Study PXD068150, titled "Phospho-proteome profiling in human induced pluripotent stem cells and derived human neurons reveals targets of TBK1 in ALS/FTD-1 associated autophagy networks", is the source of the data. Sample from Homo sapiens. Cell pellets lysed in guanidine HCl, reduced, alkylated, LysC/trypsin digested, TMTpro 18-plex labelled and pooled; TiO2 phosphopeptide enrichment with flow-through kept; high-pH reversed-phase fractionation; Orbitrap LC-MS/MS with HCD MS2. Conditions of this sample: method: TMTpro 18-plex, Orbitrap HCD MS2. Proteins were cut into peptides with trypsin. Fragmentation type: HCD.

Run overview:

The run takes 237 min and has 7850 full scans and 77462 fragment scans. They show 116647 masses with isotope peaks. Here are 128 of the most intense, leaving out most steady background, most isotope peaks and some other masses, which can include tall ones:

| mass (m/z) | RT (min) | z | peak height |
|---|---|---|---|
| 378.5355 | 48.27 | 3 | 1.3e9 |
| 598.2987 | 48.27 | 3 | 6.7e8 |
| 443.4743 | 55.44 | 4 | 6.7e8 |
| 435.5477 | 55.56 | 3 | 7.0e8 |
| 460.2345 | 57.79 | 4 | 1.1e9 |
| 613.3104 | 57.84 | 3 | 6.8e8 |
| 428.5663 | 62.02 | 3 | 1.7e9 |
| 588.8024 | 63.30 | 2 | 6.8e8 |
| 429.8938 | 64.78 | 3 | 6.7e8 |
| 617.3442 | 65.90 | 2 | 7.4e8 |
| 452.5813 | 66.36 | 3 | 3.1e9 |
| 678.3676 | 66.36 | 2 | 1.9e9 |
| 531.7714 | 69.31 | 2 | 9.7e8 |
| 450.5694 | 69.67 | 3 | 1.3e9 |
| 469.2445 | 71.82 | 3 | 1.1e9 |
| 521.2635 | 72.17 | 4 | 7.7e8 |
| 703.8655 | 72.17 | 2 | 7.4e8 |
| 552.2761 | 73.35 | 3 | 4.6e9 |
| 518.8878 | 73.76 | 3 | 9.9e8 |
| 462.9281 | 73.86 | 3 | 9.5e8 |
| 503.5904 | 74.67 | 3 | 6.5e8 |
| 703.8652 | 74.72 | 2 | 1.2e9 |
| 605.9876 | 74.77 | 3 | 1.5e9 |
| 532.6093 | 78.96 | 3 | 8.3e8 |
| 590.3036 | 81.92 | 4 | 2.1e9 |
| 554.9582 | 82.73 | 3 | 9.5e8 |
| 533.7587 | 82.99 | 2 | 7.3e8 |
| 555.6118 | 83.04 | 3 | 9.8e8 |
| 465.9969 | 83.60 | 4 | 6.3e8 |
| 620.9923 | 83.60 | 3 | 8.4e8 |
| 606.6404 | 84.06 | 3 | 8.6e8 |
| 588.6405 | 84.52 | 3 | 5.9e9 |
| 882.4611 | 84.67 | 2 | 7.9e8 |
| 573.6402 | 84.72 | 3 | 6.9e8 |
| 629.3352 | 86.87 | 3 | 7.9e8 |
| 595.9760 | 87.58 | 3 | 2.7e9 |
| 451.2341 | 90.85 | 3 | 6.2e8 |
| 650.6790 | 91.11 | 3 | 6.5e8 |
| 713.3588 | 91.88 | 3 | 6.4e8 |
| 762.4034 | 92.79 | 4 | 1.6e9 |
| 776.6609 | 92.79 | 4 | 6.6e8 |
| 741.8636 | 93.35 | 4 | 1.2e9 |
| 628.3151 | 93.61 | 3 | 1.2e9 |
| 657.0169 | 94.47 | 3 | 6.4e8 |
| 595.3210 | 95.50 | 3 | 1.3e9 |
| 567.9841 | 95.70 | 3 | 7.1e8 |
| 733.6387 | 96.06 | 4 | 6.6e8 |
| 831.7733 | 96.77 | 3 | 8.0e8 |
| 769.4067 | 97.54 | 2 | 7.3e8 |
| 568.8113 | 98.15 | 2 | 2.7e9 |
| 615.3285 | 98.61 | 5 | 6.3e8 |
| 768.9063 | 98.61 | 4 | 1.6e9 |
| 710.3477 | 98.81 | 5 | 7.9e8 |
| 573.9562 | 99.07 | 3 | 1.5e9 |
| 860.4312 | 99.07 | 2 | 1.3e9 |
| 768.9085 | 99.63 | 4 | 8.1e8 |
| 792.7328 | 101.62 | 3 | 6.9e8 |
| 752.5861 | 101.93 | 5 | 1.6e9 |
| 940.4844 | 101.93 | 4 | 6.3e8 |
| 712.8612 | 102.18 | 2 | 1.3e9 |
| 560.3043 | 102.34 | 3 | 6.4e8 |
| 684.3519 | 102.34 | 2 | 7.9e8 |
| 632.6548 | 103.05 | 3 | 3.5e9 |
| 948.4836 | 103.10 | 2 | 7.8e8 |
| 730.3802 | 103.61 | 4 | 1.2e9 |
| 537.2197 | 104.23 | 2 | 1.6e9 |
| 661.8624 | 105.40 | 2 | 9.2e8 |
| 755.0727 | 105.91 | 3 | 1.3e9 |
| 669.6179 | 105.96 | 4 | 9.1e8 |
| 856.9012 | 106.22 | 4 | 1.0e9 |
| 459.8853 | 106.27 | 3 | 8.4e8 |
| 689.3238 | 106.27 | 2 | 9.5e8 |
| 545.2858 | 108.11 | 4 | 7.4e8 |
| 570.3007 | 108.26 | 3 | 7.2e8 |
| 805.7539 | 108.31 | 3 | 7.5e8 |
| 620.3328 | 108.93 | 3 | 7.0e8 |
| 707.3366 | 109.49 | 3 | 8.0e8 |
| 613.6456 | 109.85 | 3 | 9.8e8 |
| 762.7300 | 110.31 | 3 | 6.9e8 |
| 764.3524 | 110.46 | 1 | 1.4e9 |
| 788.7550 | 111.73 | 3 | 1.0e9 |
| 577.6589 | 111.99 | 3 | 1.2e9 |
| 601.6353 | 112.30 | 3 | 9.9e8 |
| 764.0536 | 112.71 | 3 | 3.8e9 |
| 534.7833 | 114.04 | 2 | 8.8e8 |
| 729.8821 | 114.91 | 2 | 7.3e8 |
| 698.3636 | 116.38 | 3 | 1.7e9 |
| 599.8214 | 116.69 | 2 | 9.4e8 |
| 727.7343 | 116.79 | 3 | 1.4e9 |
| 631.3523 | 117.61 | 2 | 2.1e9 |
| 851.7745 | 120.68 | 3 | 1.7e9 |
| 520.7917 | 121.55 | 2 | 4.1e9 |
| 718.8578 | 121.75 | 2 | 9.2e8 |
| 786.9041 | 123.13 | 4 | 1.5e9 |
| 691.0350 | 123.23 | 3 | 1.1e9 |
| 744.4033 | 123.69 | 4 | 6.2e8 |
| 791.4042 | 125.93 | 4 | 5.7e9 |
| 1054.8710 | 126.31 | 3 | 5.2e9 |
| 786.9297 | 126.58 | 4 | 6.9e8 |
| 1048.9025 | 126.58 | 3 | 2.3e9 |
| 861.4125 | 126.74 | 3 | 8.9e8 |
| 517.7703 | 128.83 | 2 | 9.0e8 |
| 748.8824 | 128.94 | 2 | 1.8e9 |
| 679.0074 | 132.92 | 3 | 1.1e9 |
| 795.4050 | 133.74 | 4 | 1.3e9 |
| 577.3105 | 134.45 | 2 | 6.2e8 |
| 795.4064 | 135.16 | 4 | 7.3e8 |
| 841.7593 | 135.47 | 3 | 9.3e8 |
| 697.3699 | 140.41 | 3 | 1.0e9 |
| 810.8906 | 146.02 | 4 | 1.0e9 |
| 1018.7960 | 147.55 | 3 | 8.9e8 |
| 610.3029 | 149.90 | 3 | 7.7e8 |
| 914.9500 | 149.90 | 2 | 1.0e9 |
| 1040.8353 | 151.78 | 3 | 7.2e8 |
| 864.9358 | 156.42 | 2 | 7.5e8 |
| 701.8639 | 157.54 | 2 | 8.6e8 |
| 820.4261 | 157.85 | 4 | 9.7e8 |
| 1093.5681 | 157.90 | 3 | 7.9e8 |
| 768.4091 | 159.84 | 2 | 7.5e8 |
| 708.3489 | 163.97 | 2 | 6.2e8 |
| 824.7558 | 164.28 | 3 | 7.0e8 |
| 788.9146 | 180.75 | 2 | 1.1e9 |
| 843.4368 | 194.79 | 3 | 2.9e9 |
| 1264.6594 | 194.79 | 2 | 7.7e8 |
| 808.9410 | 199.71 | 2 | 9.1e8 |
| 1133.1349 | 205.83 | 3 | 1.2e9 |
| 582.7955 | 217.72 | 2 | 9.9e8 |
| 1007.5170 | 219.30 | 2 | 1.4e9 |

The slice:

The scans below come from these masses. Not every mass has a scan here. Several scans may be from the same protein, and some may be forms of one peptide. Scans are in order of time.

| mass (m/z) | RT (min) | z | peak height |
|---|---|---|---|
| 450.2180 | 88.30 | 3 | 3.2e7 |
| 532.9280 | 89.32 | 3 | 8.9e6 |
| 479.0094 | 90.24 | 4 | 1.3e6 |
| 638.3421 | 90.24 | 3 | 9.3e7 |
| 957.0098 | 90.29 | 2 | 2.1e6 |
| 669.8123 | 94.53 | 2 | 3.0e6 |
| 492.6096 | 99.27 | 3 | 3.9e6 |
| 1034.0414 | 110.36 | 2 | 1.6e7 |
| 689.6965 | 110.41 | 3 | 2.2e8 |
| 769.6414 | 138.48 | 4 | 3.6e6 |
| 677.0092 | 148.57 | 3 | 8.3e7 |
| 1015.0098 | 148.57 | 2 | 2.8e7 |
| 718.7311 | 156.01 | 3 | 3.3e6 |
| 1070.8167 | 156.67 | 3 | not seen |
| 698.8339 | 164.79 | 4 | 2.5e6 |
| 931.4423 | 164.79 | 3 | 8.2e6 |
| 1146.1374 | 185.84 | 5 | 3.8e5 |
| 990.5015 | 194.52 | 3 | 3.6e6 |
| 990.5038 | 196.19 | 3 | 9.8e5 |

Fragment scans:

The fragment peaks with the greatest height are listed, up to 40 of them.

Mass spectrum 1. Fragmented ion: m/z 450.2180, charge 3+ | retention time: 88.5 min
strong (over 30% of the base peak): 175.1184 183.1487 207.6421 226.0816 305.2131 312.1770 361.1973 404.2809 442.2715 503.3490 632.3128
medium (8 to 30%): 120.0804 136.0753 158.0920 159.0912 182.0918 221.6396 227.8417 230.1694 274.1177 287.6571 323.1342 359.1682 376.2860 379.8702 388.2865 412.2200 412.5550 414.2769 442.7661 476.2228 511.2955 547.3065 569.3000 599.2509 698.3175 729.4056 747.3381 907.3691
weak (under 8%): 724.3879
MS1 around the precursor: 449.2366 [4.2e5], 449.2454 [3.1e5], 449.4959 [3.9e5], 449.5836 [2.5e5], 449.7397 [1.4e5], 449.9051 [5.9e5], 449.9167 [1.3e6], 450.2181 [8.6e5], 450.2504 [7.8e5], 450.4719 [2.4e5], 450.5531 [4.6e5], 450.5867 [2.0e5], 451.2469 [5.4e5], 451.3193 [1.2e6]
Assigned peaks: y1-17 = 158.0920; Imm-W = 159.0912; y1 = 175.1184; b1^2 = 221.6396; whole tag = 305.2131; b3^2 = 359.1682; y2 = 361.1973; a1 = 414.2769; b1 = 442.2715; y3 = 476.2228; y5 = 632.3128; y6 = 747.3381; y7 = 907.3691
Best candidate: [+304.2071]-HC[+57.0215]N[+0.9840]GVDWR
ID confidence: very high

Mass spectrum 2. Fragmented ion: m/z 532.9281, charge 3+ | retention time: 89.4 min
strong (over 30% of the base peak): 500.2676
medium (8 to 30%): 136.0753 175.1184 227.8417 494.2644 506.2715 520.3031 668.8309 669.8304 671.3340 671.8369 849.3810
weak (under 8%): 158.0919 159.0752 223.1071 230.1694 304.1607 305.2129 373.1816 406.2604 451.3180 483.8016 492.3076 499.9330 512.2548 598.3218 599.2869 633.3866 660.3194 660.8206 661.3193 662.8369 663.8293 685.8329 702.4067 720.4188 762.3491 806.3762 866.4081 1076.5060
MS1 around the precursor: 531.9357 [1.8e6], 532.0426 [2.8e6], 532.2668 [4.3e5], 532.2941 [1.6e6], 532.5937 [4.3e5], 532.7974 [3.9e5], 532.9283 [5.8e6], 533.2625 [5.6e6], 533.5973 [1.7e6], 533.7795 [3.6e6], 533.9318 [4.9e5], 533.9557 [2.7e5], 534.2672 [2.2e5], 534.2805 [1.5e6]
Assigned peaks: Imm-Y = 136.0753; y1-17 = 158.0919; y1 = 175.1184; y2 = 304.1607; whole tag = 305.2129; y3-98 = 373.1816; b1 = 406.2604; a2 = 492.3076; p-98^3 = 500.2676; b2 = 520.3031; b8-98^2 = 598.3218; b3 = 633.3866; b9-98^2 = 662.8369; b4-18 = 702.4067; b4 = 720.4188; y7-98 = 866.4081
Best candidate: [+304.2071]-TNLSYSRS[+79.9663]ER
ID confidence: high
Close rivals: [+304.2071]-TNLSYS[+79.9663]RSER (very low)
The peaks do not settle the modification site.

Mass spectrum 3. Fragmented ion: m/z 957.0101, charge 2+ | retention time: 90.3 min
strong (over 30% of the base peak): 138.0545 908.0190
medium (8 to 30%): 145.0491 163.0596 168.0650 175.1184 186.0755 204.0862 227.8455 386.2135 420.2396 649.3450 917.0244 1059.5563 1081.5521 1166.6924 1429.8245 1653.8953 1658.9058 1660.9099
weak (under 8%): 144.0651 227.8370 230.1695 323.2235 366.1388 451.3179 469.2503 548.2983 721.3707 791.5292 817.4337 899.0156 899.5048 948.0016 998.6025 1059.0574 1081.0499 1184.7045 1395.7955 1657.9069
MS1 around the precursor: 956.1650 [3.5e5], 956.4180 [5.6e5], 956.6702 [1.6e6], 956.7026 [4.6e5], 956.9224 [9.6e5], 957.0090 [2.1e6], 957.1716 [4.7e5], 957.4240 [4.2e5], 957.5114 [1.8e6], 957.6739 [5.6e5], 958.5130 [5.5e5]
Assigned peaks: y1 = 175.1184; y3 = 386.2135; b1 = 420.2396; y4-98 = 469.2503; b2 = 548.2983; b3 = 649.3450; b5 = 817.4337; p-98^2 = 908.0190; p-18^2 = 948.0016; y6-98 = 998.6025; y8-98 = 1166.6924; y10-98 = 1395.7955; b8-98 = 1429.8245
Best candidate: [+304.2071]-DQTPAPK[+304.2071]T[+79.9663]PNR
ID confidence: very high

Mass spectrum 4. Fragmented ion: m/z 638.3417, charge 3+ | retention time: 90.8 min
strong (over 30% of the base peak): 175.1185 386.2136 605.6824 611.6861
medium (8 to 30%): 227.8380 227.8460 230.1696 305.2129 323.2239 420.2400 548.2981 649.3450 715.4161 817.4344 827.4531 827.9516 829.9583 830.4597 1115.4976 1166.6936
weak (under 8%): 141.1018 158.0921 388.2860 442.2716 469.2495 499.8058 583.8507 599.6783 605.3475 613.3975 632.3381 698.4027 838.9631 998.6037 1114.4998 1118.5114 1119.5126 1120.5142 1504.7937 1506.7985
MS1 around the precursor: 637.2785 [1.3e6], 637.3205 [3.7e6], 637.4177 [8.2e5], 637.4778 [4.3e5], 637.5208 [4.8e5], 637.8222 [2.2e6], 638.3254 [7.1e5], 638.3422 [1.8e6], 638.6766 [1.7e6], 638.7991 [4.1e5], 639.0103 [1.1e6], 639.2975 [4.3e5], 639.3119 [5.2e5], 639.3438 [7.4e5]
The same neutral mass as scan 3, at another charge. The peaks in common include that scan's b1, b2, b3, b5, y1 and y3.
Assigned peaks: y1-17 = 158.0921; y1 = 175.1185; whole tag = 305.2129; y3 = 386.2136; b1 = 420.2400; y4-98 = 469.2495; y6-98^2 = 499.8058; b2 = 548.2981; y8-98^2 = 583.8507; p-98^3 = 605.6824; p-18^3 = 632.3381; b3 = 649.3450; y10-98^2 = 698.4027; b8-98^2 = 715.4161; b5 = 817.4344; y6-98 = 998.6037; y8-98 = 1166.6936
Best candidate: [+304.2071]-DQTPAPK[+304.2071]T[+79.9663]PNR
ID confidence: very high

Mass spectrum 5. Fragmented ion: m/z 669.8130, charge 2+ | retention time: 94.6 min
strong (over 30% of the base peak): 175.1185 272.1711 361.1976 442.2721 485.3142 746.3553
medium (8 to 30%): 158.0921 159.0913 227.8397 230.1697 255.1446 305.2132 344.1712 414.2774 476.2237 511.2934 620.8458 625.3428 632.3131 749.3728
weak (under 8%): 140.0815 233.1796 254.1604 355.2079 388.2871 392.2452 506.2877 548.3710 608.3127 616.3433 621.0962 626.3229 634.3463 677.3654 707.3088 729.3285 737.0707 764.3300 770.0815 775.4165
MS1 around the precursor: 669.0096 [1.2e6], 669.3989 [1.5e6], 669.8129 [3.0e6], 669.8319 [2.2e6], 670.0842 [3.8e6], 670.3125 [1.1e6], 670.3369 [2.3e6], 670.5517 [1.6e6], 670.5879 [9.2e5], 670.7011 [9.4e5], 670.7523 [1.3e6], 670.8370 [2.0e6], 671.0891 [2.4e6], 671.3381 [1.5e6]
Compared with scan 1, this peptide measures about 10.02 Da lighter. Shared peaks include scan 1's b1, y1, y2, y3 and y5.
Assigned peaks: y1-17 = 158.0921; Imm-W = 159.0913; y1 = 175.1185; whole tag = 305.2132; y2-17 = 344.1712; y2 = 361.1976; a1 = 414.2774; b1 = 442.2721; y3 = 476.2237; y5 = 632.3131; b3 = 707.3088; y6-17 = 729.3285; y6 = 746.3553; b4 = 764.3300
Best candidate: [+304.2071]-HC[+47.9847]NGVDWR
ID confidence: high

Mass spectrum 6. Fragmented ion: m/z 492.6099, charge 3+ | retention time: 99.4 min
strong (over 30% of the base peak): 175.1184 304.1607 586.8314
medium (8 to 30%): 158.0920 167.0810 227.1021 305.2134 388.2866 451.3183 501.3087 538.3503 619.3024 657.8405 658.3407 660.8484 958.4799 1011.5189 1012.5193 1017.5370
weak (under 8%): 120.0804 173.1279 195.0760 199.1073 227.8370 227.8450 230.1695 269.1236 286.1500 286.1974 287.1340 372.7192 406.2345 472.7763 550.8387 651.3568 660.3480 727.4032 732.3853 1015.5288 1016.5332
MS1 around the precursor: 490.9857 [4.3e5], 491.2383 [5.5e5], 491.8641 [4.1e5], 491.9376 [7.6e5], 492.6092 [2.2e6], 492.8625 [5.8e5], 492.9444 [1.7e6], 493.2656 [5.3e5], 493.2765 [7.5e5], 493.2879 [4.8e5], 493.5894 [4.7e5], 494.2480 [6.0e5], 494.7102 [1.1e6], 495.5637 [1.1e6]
Assigned peaks: y1-17 = 158.0920; y1 = 175.1184; int(PE-28) = 199.1073; int(PE) = 227.1021; y2-18 = 286.1500; y2-17 = 287.1340; y2 = 304.1607; whole tag = 305.2134; b4^2 = 372.7192; b6^2 = 472.7763; b2-17 = 501.3087; b8^2 = 586.8314; y5 = 619.3024; b9^2 = 651.3568; b4-17 = 727.4032; y6 = 732.3853; y8 = 958.4799
Best candidate: [+304.2071]-GRPEISLDER
ID confidence: very high

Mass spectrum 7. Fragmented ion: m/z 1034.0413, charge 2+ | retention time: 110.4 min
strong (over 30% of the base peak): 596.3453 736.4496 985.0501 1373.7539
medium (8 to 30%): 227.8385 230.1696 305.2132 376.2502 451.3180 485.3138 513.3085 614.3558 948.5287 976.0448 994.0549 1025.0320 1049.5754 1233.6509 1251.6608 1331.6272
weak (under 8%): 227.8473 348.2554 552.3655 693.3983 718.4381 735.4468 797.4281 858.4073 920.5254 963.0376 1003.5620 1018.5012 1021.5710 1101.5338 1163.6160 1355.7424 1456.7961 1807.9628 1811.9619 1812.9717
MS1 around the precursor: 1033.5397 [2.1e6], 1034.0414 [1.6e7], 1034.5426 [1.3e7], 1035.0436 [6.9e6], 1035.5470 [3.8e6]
Assigned peaks: whole tag = 305.2132; a1 = 348.2554; b1 = 376.2502; y1 = 451.3180; a2 = 485.3138; b2 = 513.3085; y2 = 552.3655; b3-98 = 596.3453; b4-98 = 693.3983; y4-18 = 718.4381; y4 = 736.4496; y12-98^2 = 797.4281; b6-98 = 920.5254; y6 = 948.5287; p-98^2 = 985.0501; b6 = 1018.5012; b7-98 = 1021.5710; p-18^2 = 1025.0320; y7 = 1049.5754; b7-18 = 1101.5338; y8 = 1163.6160; b9-98 = 1233.6509; b9 = 1331.6272; y10-18 = 1355.7424; y10 = 1373.7539; y11-98 = 1456.7961
Best candidate: [+304.2071]-AHT[+79.9663]PLNTPDPSTK[+304.2071]
ID confidence: very high

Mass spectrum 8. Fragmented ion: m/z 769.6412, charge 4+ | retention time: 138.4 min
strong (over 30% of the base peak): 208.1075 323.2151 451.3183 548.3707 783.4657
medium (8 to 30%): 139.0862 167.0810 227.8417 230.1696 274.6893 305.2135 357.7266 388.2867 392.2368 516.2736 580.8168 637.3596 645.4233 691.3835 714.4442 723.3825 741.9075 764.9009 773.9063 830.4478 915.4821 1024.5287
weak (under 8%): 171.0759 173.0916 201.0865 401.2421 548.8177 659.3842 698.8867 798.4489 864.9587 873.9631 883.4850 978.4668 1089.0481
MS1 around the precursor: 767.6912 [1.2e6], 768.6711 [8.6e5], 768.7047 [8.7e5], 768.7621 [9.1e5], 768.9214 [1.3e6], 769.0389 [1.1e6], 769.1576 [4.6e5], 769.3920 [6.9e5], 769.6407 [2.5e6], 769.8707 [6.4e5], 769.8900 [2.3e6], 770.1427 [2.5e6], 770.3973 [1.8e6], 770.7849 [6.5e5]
Assigned peaks: int(TA) = 173.0916; int(AE) = 201.0865; y2^2 = 274.6893; whole tag = 305.2135; y3^2 = 323.2151; y4-98^2 = 357.7266; y5-98^2 = 401.2421; y1 = 451.3183; y2 = 548.3707; b4^2 = 580.8168; b5^2 = 637.3596; y3 = 645.4233; y4-98 = 714.4442; b7^2 = 723.3825; b8-18^2 = 764.9009; b8^2 = 773.9063; b9^2 = 830.4478; b10-18^2 = 864.9587; b10^2 = 873.9631; b11-18^2 = 915.4821; b13^2 = 1024.5287; b14^2 = 1089.0481
Best candidate: [+304.2071]-M[+15.9949]K[+304.2071]M[+15.9949]EIGDTLSTAEESS[+79.9663]PPK[+304.2071]
ID confidence: very high

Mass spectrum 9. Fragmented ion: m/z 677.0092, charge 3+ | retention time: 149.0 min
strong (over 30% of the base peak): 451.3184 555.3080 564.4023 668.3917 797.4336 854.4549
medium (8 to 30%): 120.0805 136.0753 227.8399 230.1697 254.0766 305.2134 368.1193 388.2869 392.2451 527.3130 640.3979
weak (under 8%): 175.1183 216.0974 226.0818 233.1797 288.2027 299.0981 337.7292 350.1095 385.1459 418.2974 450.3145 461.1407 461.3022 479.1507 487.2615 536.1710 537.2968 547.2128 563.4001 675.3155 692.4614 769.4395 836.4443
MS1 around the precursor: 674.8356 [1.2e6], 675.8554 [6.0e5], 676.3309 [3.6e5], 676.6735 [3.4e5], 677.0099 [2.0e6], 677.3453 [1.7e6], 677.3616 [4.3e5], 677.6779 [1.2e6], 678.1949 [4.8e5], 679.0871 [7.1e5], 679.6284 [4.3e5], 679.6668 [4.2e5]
Assigned peaks: Imm-Y = 136.0753; whole tag = 305.2134; b1 = 392.2451; y1 = 451.3184; a2 = 527.3130; b2-18 = 537.2968; b2 = 555.3080; y2 = 564.4023; a3 = 640.3979; b3 = 668.3917; y3 = 692.4614; a4 = 769.4395; b4 = 797.4336; b5-18 = 836.4443; b5 = 854.4549
Best candidate: [+304.2071]-SYLEGSS[+79.9663]DNQLK[+304.2071]
ID confidence: high
Close rivals: [+304.2071]-SYLEGS[+79.9663]SDNQLK[+304.2071] (very low)
The peaks do not settle the modification site.

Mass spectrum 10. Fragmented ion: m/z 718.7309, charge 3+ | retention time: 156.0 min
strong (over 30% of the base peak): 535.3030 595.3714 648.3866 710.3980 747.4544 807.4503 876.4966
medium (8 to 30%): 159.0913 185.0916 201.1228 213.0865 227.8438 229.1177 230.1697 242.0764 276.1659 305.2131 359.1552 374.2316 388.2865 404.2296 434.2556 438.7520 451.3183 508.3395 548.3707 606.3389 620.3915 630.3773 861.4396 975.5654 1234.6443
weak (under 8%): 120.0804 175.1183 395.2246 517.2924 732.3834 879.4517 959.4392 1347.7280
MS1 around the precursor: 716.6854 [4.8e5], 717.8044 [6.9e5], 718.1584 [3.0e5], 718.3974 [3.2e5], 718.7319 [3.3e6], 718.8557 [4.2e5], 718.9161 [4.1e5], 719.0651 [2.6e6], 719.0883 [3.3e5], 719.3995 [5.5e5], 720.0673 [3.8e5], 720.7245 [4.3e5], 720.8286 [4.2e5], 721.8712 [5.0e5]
Assigned peaks: int(PD-28) = 185.0916; int(VE-28) = 201.1228; int(PD) = 213.0865; int(VE) = 229.1177; whole tag = 305.2131; int(VGSD) = 359.1552; y5-18^2 = 395.2246; y5^2 = 404.2296; b1 = 434.2556; y1 = 451.3183; y2 = 508.3395; b2-18 = 517.2924; b2 = 535.3030; y3 = 595.3714; a3 = 620.3915; b3-18 = 630.3773; b3 = 648.3866; y4 = 710.3980; b4 = 747.4544; y5 = 807.4503; b5 = 876.4966; b6 = 975.5654; b9 = 1234.6443; b10 = 1347.7280
Best candidate: [+304.2071]-ETIVEVGSDLPDSGK[+304.2071]
ID confidence: very high

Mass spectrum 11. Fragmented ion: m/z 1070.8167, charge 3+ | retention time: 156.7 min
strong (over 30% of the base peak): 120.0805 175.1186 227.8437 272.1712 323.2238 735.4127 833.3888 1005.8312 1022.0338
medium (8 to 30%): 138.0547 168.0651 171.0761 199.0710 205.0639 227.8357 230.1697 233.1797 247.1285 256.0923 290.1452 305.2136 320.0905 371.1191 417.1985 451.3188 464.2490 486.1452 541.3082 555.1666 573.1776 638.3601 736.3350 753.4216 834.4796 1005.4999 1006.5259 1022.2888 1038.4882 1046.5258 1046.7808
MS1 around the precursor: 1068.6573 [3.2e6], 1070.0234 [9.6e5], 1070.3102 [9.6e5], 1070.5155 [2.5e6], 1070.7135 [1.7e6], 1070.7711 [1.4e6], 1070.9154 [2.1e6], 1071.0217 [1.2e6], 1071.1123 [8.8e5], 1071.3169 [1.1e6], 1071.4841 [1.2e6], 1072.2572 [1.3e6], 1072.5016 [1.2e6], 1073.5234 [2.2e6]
Assigned peaks: nothing assigned
Best candidate: none found

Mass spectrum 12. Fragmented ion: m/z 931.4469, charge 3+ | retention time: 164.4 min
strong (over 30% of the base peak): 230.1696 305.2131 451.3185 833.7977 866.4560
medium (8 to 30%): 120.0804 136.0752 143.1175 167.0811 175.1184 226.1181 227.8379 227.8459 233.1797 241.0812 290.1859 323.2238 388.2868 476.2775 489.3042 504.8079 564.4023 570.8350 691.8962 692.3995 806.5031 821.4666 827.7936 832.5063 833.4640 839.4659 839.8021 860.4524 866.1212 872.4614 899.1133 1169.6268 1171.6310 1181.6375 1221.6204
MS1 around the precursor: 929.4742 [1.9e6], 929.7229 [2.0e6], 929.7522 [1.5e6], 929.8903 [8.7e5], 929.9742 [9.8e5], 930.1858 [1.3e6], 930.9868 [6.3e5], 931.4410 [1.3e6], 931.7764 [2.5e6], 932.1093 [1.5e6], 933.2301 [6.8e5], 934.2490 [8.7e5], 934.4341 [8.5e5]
Assigned peaks: Imm-Y = 136.0752; whole tag = 305.2131; y1 = 451.3185; b2 = 476.2775; b4-98^2 = 489.3042; y2 = 564.4023; b5-98^2 = 570.8350; b7-98^2 = 691.8962; b7-98^2 isotope = 692.3995; y4 = 806.5031; b5-17 = 1221.6204
Best candidate: [+304.2071]-GNK[+304.2071]S[+79.9663]YLEGS[+79.9663]S[+79.9663]DNQLK[+304.2071]
ID confidence: low

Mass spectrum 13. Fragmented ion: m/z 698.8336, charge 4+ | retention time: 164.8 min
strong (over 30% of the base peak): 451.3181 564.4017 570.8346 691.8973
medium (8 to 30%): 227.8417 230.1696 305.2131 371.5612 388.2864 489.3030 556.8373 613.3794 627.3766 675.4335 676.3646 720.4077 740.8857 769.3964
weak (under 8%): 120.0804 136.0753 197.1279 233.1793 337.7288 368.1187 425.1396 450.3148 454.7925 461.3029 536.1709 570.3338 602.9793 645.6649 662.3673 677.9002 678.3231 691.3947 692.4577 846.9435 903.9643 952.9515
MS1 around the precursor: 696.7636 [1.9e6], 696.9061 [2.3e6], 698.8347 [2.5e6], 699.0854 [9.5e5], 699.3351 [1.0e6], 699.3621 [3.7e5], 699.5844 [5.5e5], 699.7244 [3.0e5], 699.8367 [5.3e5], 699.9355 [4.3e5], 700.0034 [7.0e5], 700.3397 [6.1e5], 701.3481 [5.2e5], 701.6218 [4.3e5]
Against scan 9, this peptide measures about 763.30 Da heavier. Recurring here: that scan's y1, y2 and y3.
Assigned peaks: Imm-Y = 136.0753; whole tag = 305.2131; y1 = 451.3181; b3^2 = 454.7925; b4-98^2 = 489.3030; y2 = 564.4017; b5-98^2 = 570.8346; b6-98^2 = 627.3766; y3-17 = 675.4335; b6^2 = 676.3646; b7-98^2 = 691.8973; y3 = 692.4577; b8-98^2 = 720.4077; b7^2 = 740.8857; b8^2 = 769.3964
Best candidate: [+304.2071]-GNK[+304.2071]S[+79.9663]YLEGS[+79.9663]S[+79.9663]DNQLK[+304.2071]
ID confidence: very high

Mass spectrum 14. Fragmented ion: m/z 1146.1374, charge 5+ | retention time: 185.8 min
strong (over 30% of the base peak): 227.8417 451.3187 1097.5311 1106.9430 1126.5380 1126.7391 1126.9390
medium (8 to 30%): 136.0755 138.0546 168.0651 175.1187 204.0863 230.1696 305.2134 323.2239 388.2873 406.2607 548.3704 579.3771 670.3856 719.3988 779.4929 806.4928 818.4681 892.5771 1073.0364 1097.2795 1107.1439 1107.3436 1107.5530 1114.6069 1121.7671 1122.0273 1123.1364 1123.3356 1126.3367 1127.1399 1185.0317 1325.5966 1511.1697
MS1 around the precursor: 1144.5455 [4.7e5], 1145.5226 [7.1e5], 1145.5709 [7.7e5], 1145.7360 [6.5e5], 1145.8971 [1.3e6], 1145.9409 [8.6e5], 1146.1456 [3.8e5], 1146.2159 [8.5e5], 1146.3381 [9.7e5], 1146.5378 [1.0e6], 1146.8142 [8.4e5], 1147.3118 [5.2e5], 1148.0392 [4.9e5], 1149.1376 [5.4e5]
Assigned peaks: whole tag = 305.2134; b1 = 406.2607; y1 = 451.3187; y2 = 579.3771; b4 = 719.3988; y4 = 779.4929; b5 = 818.4681; y5 = 892.5771
Best candidate: [+304.2071]-TQGQVPDS[+79.9663]LTDDREEEENWDQQDGSHFS[+79.9663]DQSDK[+304.2071]FLLSLQK[+304.2071] as its M+2 isotope
ID confidence: very low
Close rivals: [+304.2071]-TQGQVPDS[+79.9663]LTDDREEEENWDQQDGSHFSDQS[+79.9663]DK[+304.2071]FLLSLQK[+304.2071] as its M+2 isotope (very low); [+304.2071]-TQGQVPDS[+79.9663]LTDDREEEENWDQQDGS[+79.9663]HFSDQSDK[+304.2071]FLLSLQK[+304.2071] as its M+2 isotope (very low)
The peaks do not settle the modification site.

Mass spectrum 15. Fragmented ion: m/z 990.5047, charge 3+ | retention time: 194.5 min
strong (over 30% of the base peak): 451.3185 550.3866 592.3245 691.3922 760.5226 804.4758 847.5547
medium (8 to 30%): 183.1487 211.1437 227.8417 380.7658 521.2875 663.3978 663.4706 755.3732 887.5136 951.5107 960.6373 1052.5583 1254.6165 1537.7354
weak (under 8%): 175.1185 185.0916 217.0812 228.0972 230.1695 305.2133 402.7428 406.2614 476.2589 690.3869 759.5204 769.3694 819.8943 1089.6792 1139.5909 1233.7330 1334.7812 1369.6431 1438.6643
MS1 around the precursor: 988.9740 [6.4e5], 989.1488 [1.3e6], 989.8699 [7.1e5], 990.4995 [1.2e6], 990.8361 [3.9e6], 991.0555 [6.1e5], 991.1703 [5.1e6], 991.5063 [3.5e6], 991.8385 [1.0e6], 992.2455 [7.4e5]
Assigned peaks: int(PL-28) = 183.1487; int(SP) = 185.0916; int(PL) = 211.1437; int(SE) = 217.0812; whole tag = 305.2133; y4^2 = 380.7658; b1 = 406.2614; y1 = 451.3185; b2 = 521.2875; y2 = 550.3866; b3 = 592.3245; a4 = 663.3978; y3 = 663.4706; b4 = 691.3922; y4 = 760.5226; b5 = 804.4758; y5 = 847.5547; b6-64 = 887.5136; b6 = 951.5107; y6 = 960.6373; b7 = 1052.5583; y7 = 1089.6792; b8 = 1139.5909; y9 = 1233.7330; b9 = 1254.6165; y10 = 1334.7812; b10 = 1369.6431; b11-98 = 1438.6643; b12-98 = 1537.7354
Best candidate: [+304.2071]-TDAVLM[+15.9949]TSDDS[+79.9663]VTGSELSPLVK[+304.2071]
ID confidence: very high

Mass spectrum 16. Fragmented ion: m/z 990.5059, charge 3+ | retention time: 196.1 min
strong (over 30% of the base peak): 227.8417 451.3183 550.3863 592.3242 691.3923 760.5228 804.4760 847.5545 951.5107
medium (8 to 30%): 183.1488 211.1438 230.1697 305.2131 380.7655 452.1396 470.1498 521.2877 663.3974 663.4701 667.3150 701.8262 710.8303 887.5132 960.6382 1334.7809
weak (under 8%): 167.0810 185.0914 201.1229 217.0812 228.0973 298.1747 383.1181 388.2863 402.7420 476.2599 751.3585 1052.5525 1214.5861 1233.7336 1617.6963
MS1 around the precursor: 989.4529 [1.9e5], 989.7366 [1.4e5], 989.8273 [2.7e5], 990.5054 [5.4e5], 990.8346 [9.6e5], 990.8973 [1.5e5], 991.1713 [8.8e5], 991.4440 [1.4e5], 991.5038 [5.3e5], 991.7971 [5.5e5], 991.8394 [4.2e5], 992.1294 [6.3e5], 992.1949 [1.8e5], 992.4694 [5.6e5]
The same precursor as scan 15, but 2 min later. A modification may sit on another residue here, which would move the fragments between the two sites. Recurring here: that scan's y2, y3, y4, y4^2, y5, y6, y9 and y10.
Assigned peaks: int(SP-18) = 167.0810; int(PL-28) = 183.1488; int(SP) = 185.0914; int(VT) = 201.1229; int(PL) = 211.1438; int(SE) = 217.0812; int(LSP) = 298.1747; whole tag = 305.2131; y4^2 = 380.7655; y1 = 451.3183; b2 = 521.2877; y2 = 550.3863; b3 = 592.3242; a4 = 663.3974; y3 = 663.4701; b4 = 691.3923; y4 = 760.5228; b5 = 804.4760; y5 = 847.5545; b6-64 = 887.5132; b6 = 951.5107; y6 = 960.6382; b7 = 1052.5525; y9 = 1233.7336; y10 = 1334.7809; b12-18 = 1617.6963
Best candidate: [+304.2071]-TDAVLM[+15.9949]TS[+79.9663]DDSVTGSELSPLVK[+304.2071]
ID confidence: low
Close rivals: [+304.2071]-TDAVLM[+15.9949]TSDDS[+79.9663]VTGSELSPLVK[+304.2071] (very low)
The peaks do not settle the modification site.

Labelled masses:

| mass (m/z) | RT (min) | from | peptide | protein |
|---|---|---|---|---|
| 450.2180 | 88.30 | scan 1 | [+304.2071]-HC[+57.0215]N[+0.9840]GVDWR | EIF3D |
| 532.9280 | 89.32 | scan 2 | [+304.2071]-TNLSYSRS[+79.9663]ER (site uncertain) | SETD2 |
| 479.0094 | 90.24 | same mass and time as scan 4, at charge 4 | [+304.2071]-DQTPAPK[+304.2071]T[+79.9663]PNR | SETD2 |
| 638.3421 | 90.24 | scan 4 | [+304.2071]-DQTPAPK[+304.2071]T[+79.9663]PNR | SETD2 |
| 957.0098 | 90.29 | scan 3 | [+304.2071]-DQTPAPK[+304.2071]T[+79.9663]PNR | SETD2 |
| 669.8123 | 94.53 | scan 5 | [+304.2071]-HC[+47.9847]NGVDWR | EIF3D |
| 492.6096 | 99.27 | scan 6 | [+304.2071]-GRPEISLDER | SETD2 |
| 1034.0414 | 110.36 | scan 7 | [+304.2071]-AHT[+79.9663]PLNTPDPSTK[+304.2071] | SETD2 |
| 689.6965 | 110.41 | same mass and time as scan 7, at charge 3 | [+304.2071]-AHT[+79.9663]PLNTPDPSTK[+304.2071] | SETD2 |
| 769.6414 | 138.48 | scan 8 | [+304.2071]-M[+15.9949]K[+304.2071]M[+15.9949]EIGDTLSTAEESS[+79.9663]PPK[+304.2071] | SETD2 |
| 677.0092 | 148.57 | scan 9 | [+304.2071]-SYLEGSS[+79.9663]DNQLK[+304.2071] (site uncertain) | DDX20 |
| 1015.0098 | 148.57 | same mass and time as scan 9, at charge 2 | [+304.2071]-SYLEGSS[+79.9663]DNQLK[+304.2071] (site uncertain) | DDX20 |
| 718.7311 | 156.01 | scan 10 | [+304.2071]-ETIVEVGSDLPDSGK[+304.2071] | SETD2 |
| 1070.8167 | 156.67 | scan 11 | unassigned | - |
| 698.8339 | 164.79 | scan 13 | [+304.2071]-GNK[+304.2071]S[+79.9663]YLEGS[+79.9663]S[+79.9663]DNQLK[+304.2071] | DDX20 |
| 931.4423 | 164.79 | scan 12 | [+304.2071]-GNK[+304.2071]S[+79.9663]YLEGS[+79.9663]S[+79.9663]DNQLK[+304.2071] (uncertain) | DDX20, if the peptide is right |
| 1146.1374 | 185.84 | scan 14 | [+304.2071]-TQGQVPDS[+79.9663]LTDDREEEENWDQQDGSHFS[+79.9663]DQSDK[+304.2071]FLLSLQK[+304.2071] as its M+2 isotope (only a guess) | SETD2, if the peptide is right |
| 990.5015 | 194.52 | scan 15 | [+304.2071]-TDAVLM[+15.9949]TSDDS[+79.9663]VTGSELSPLVK[+304.2071] | SETD2 |
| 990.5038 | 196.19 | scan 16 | [+304.2071]-TDAVLM[+15.9949]TS[+79.9663]DDSVTGSELSPLVK[+304.2071] (site uncertain) | SETD2 |

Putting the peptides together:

- Scans 2, 3, 4, 6, 7, 8, 10, 15 and 16: 7 peptides of Histone-lysine N-methyltransferase SETD2 (SETD2, Q9BYW2). These scans cover residues 116-134, 415-424, 691-712, 927-941, 975-984, 1851-1863 and 2049-2059 of its 2564 residues. Scan 14 may belong here too.
- Scans 9 and 13: 2 peptides of Probable ATP-dependent RNA helicase DDX20 (DDX20, Q9UHI6). These scans cover residues 669-683 of its 824 residues. Scan 12 may belong here too.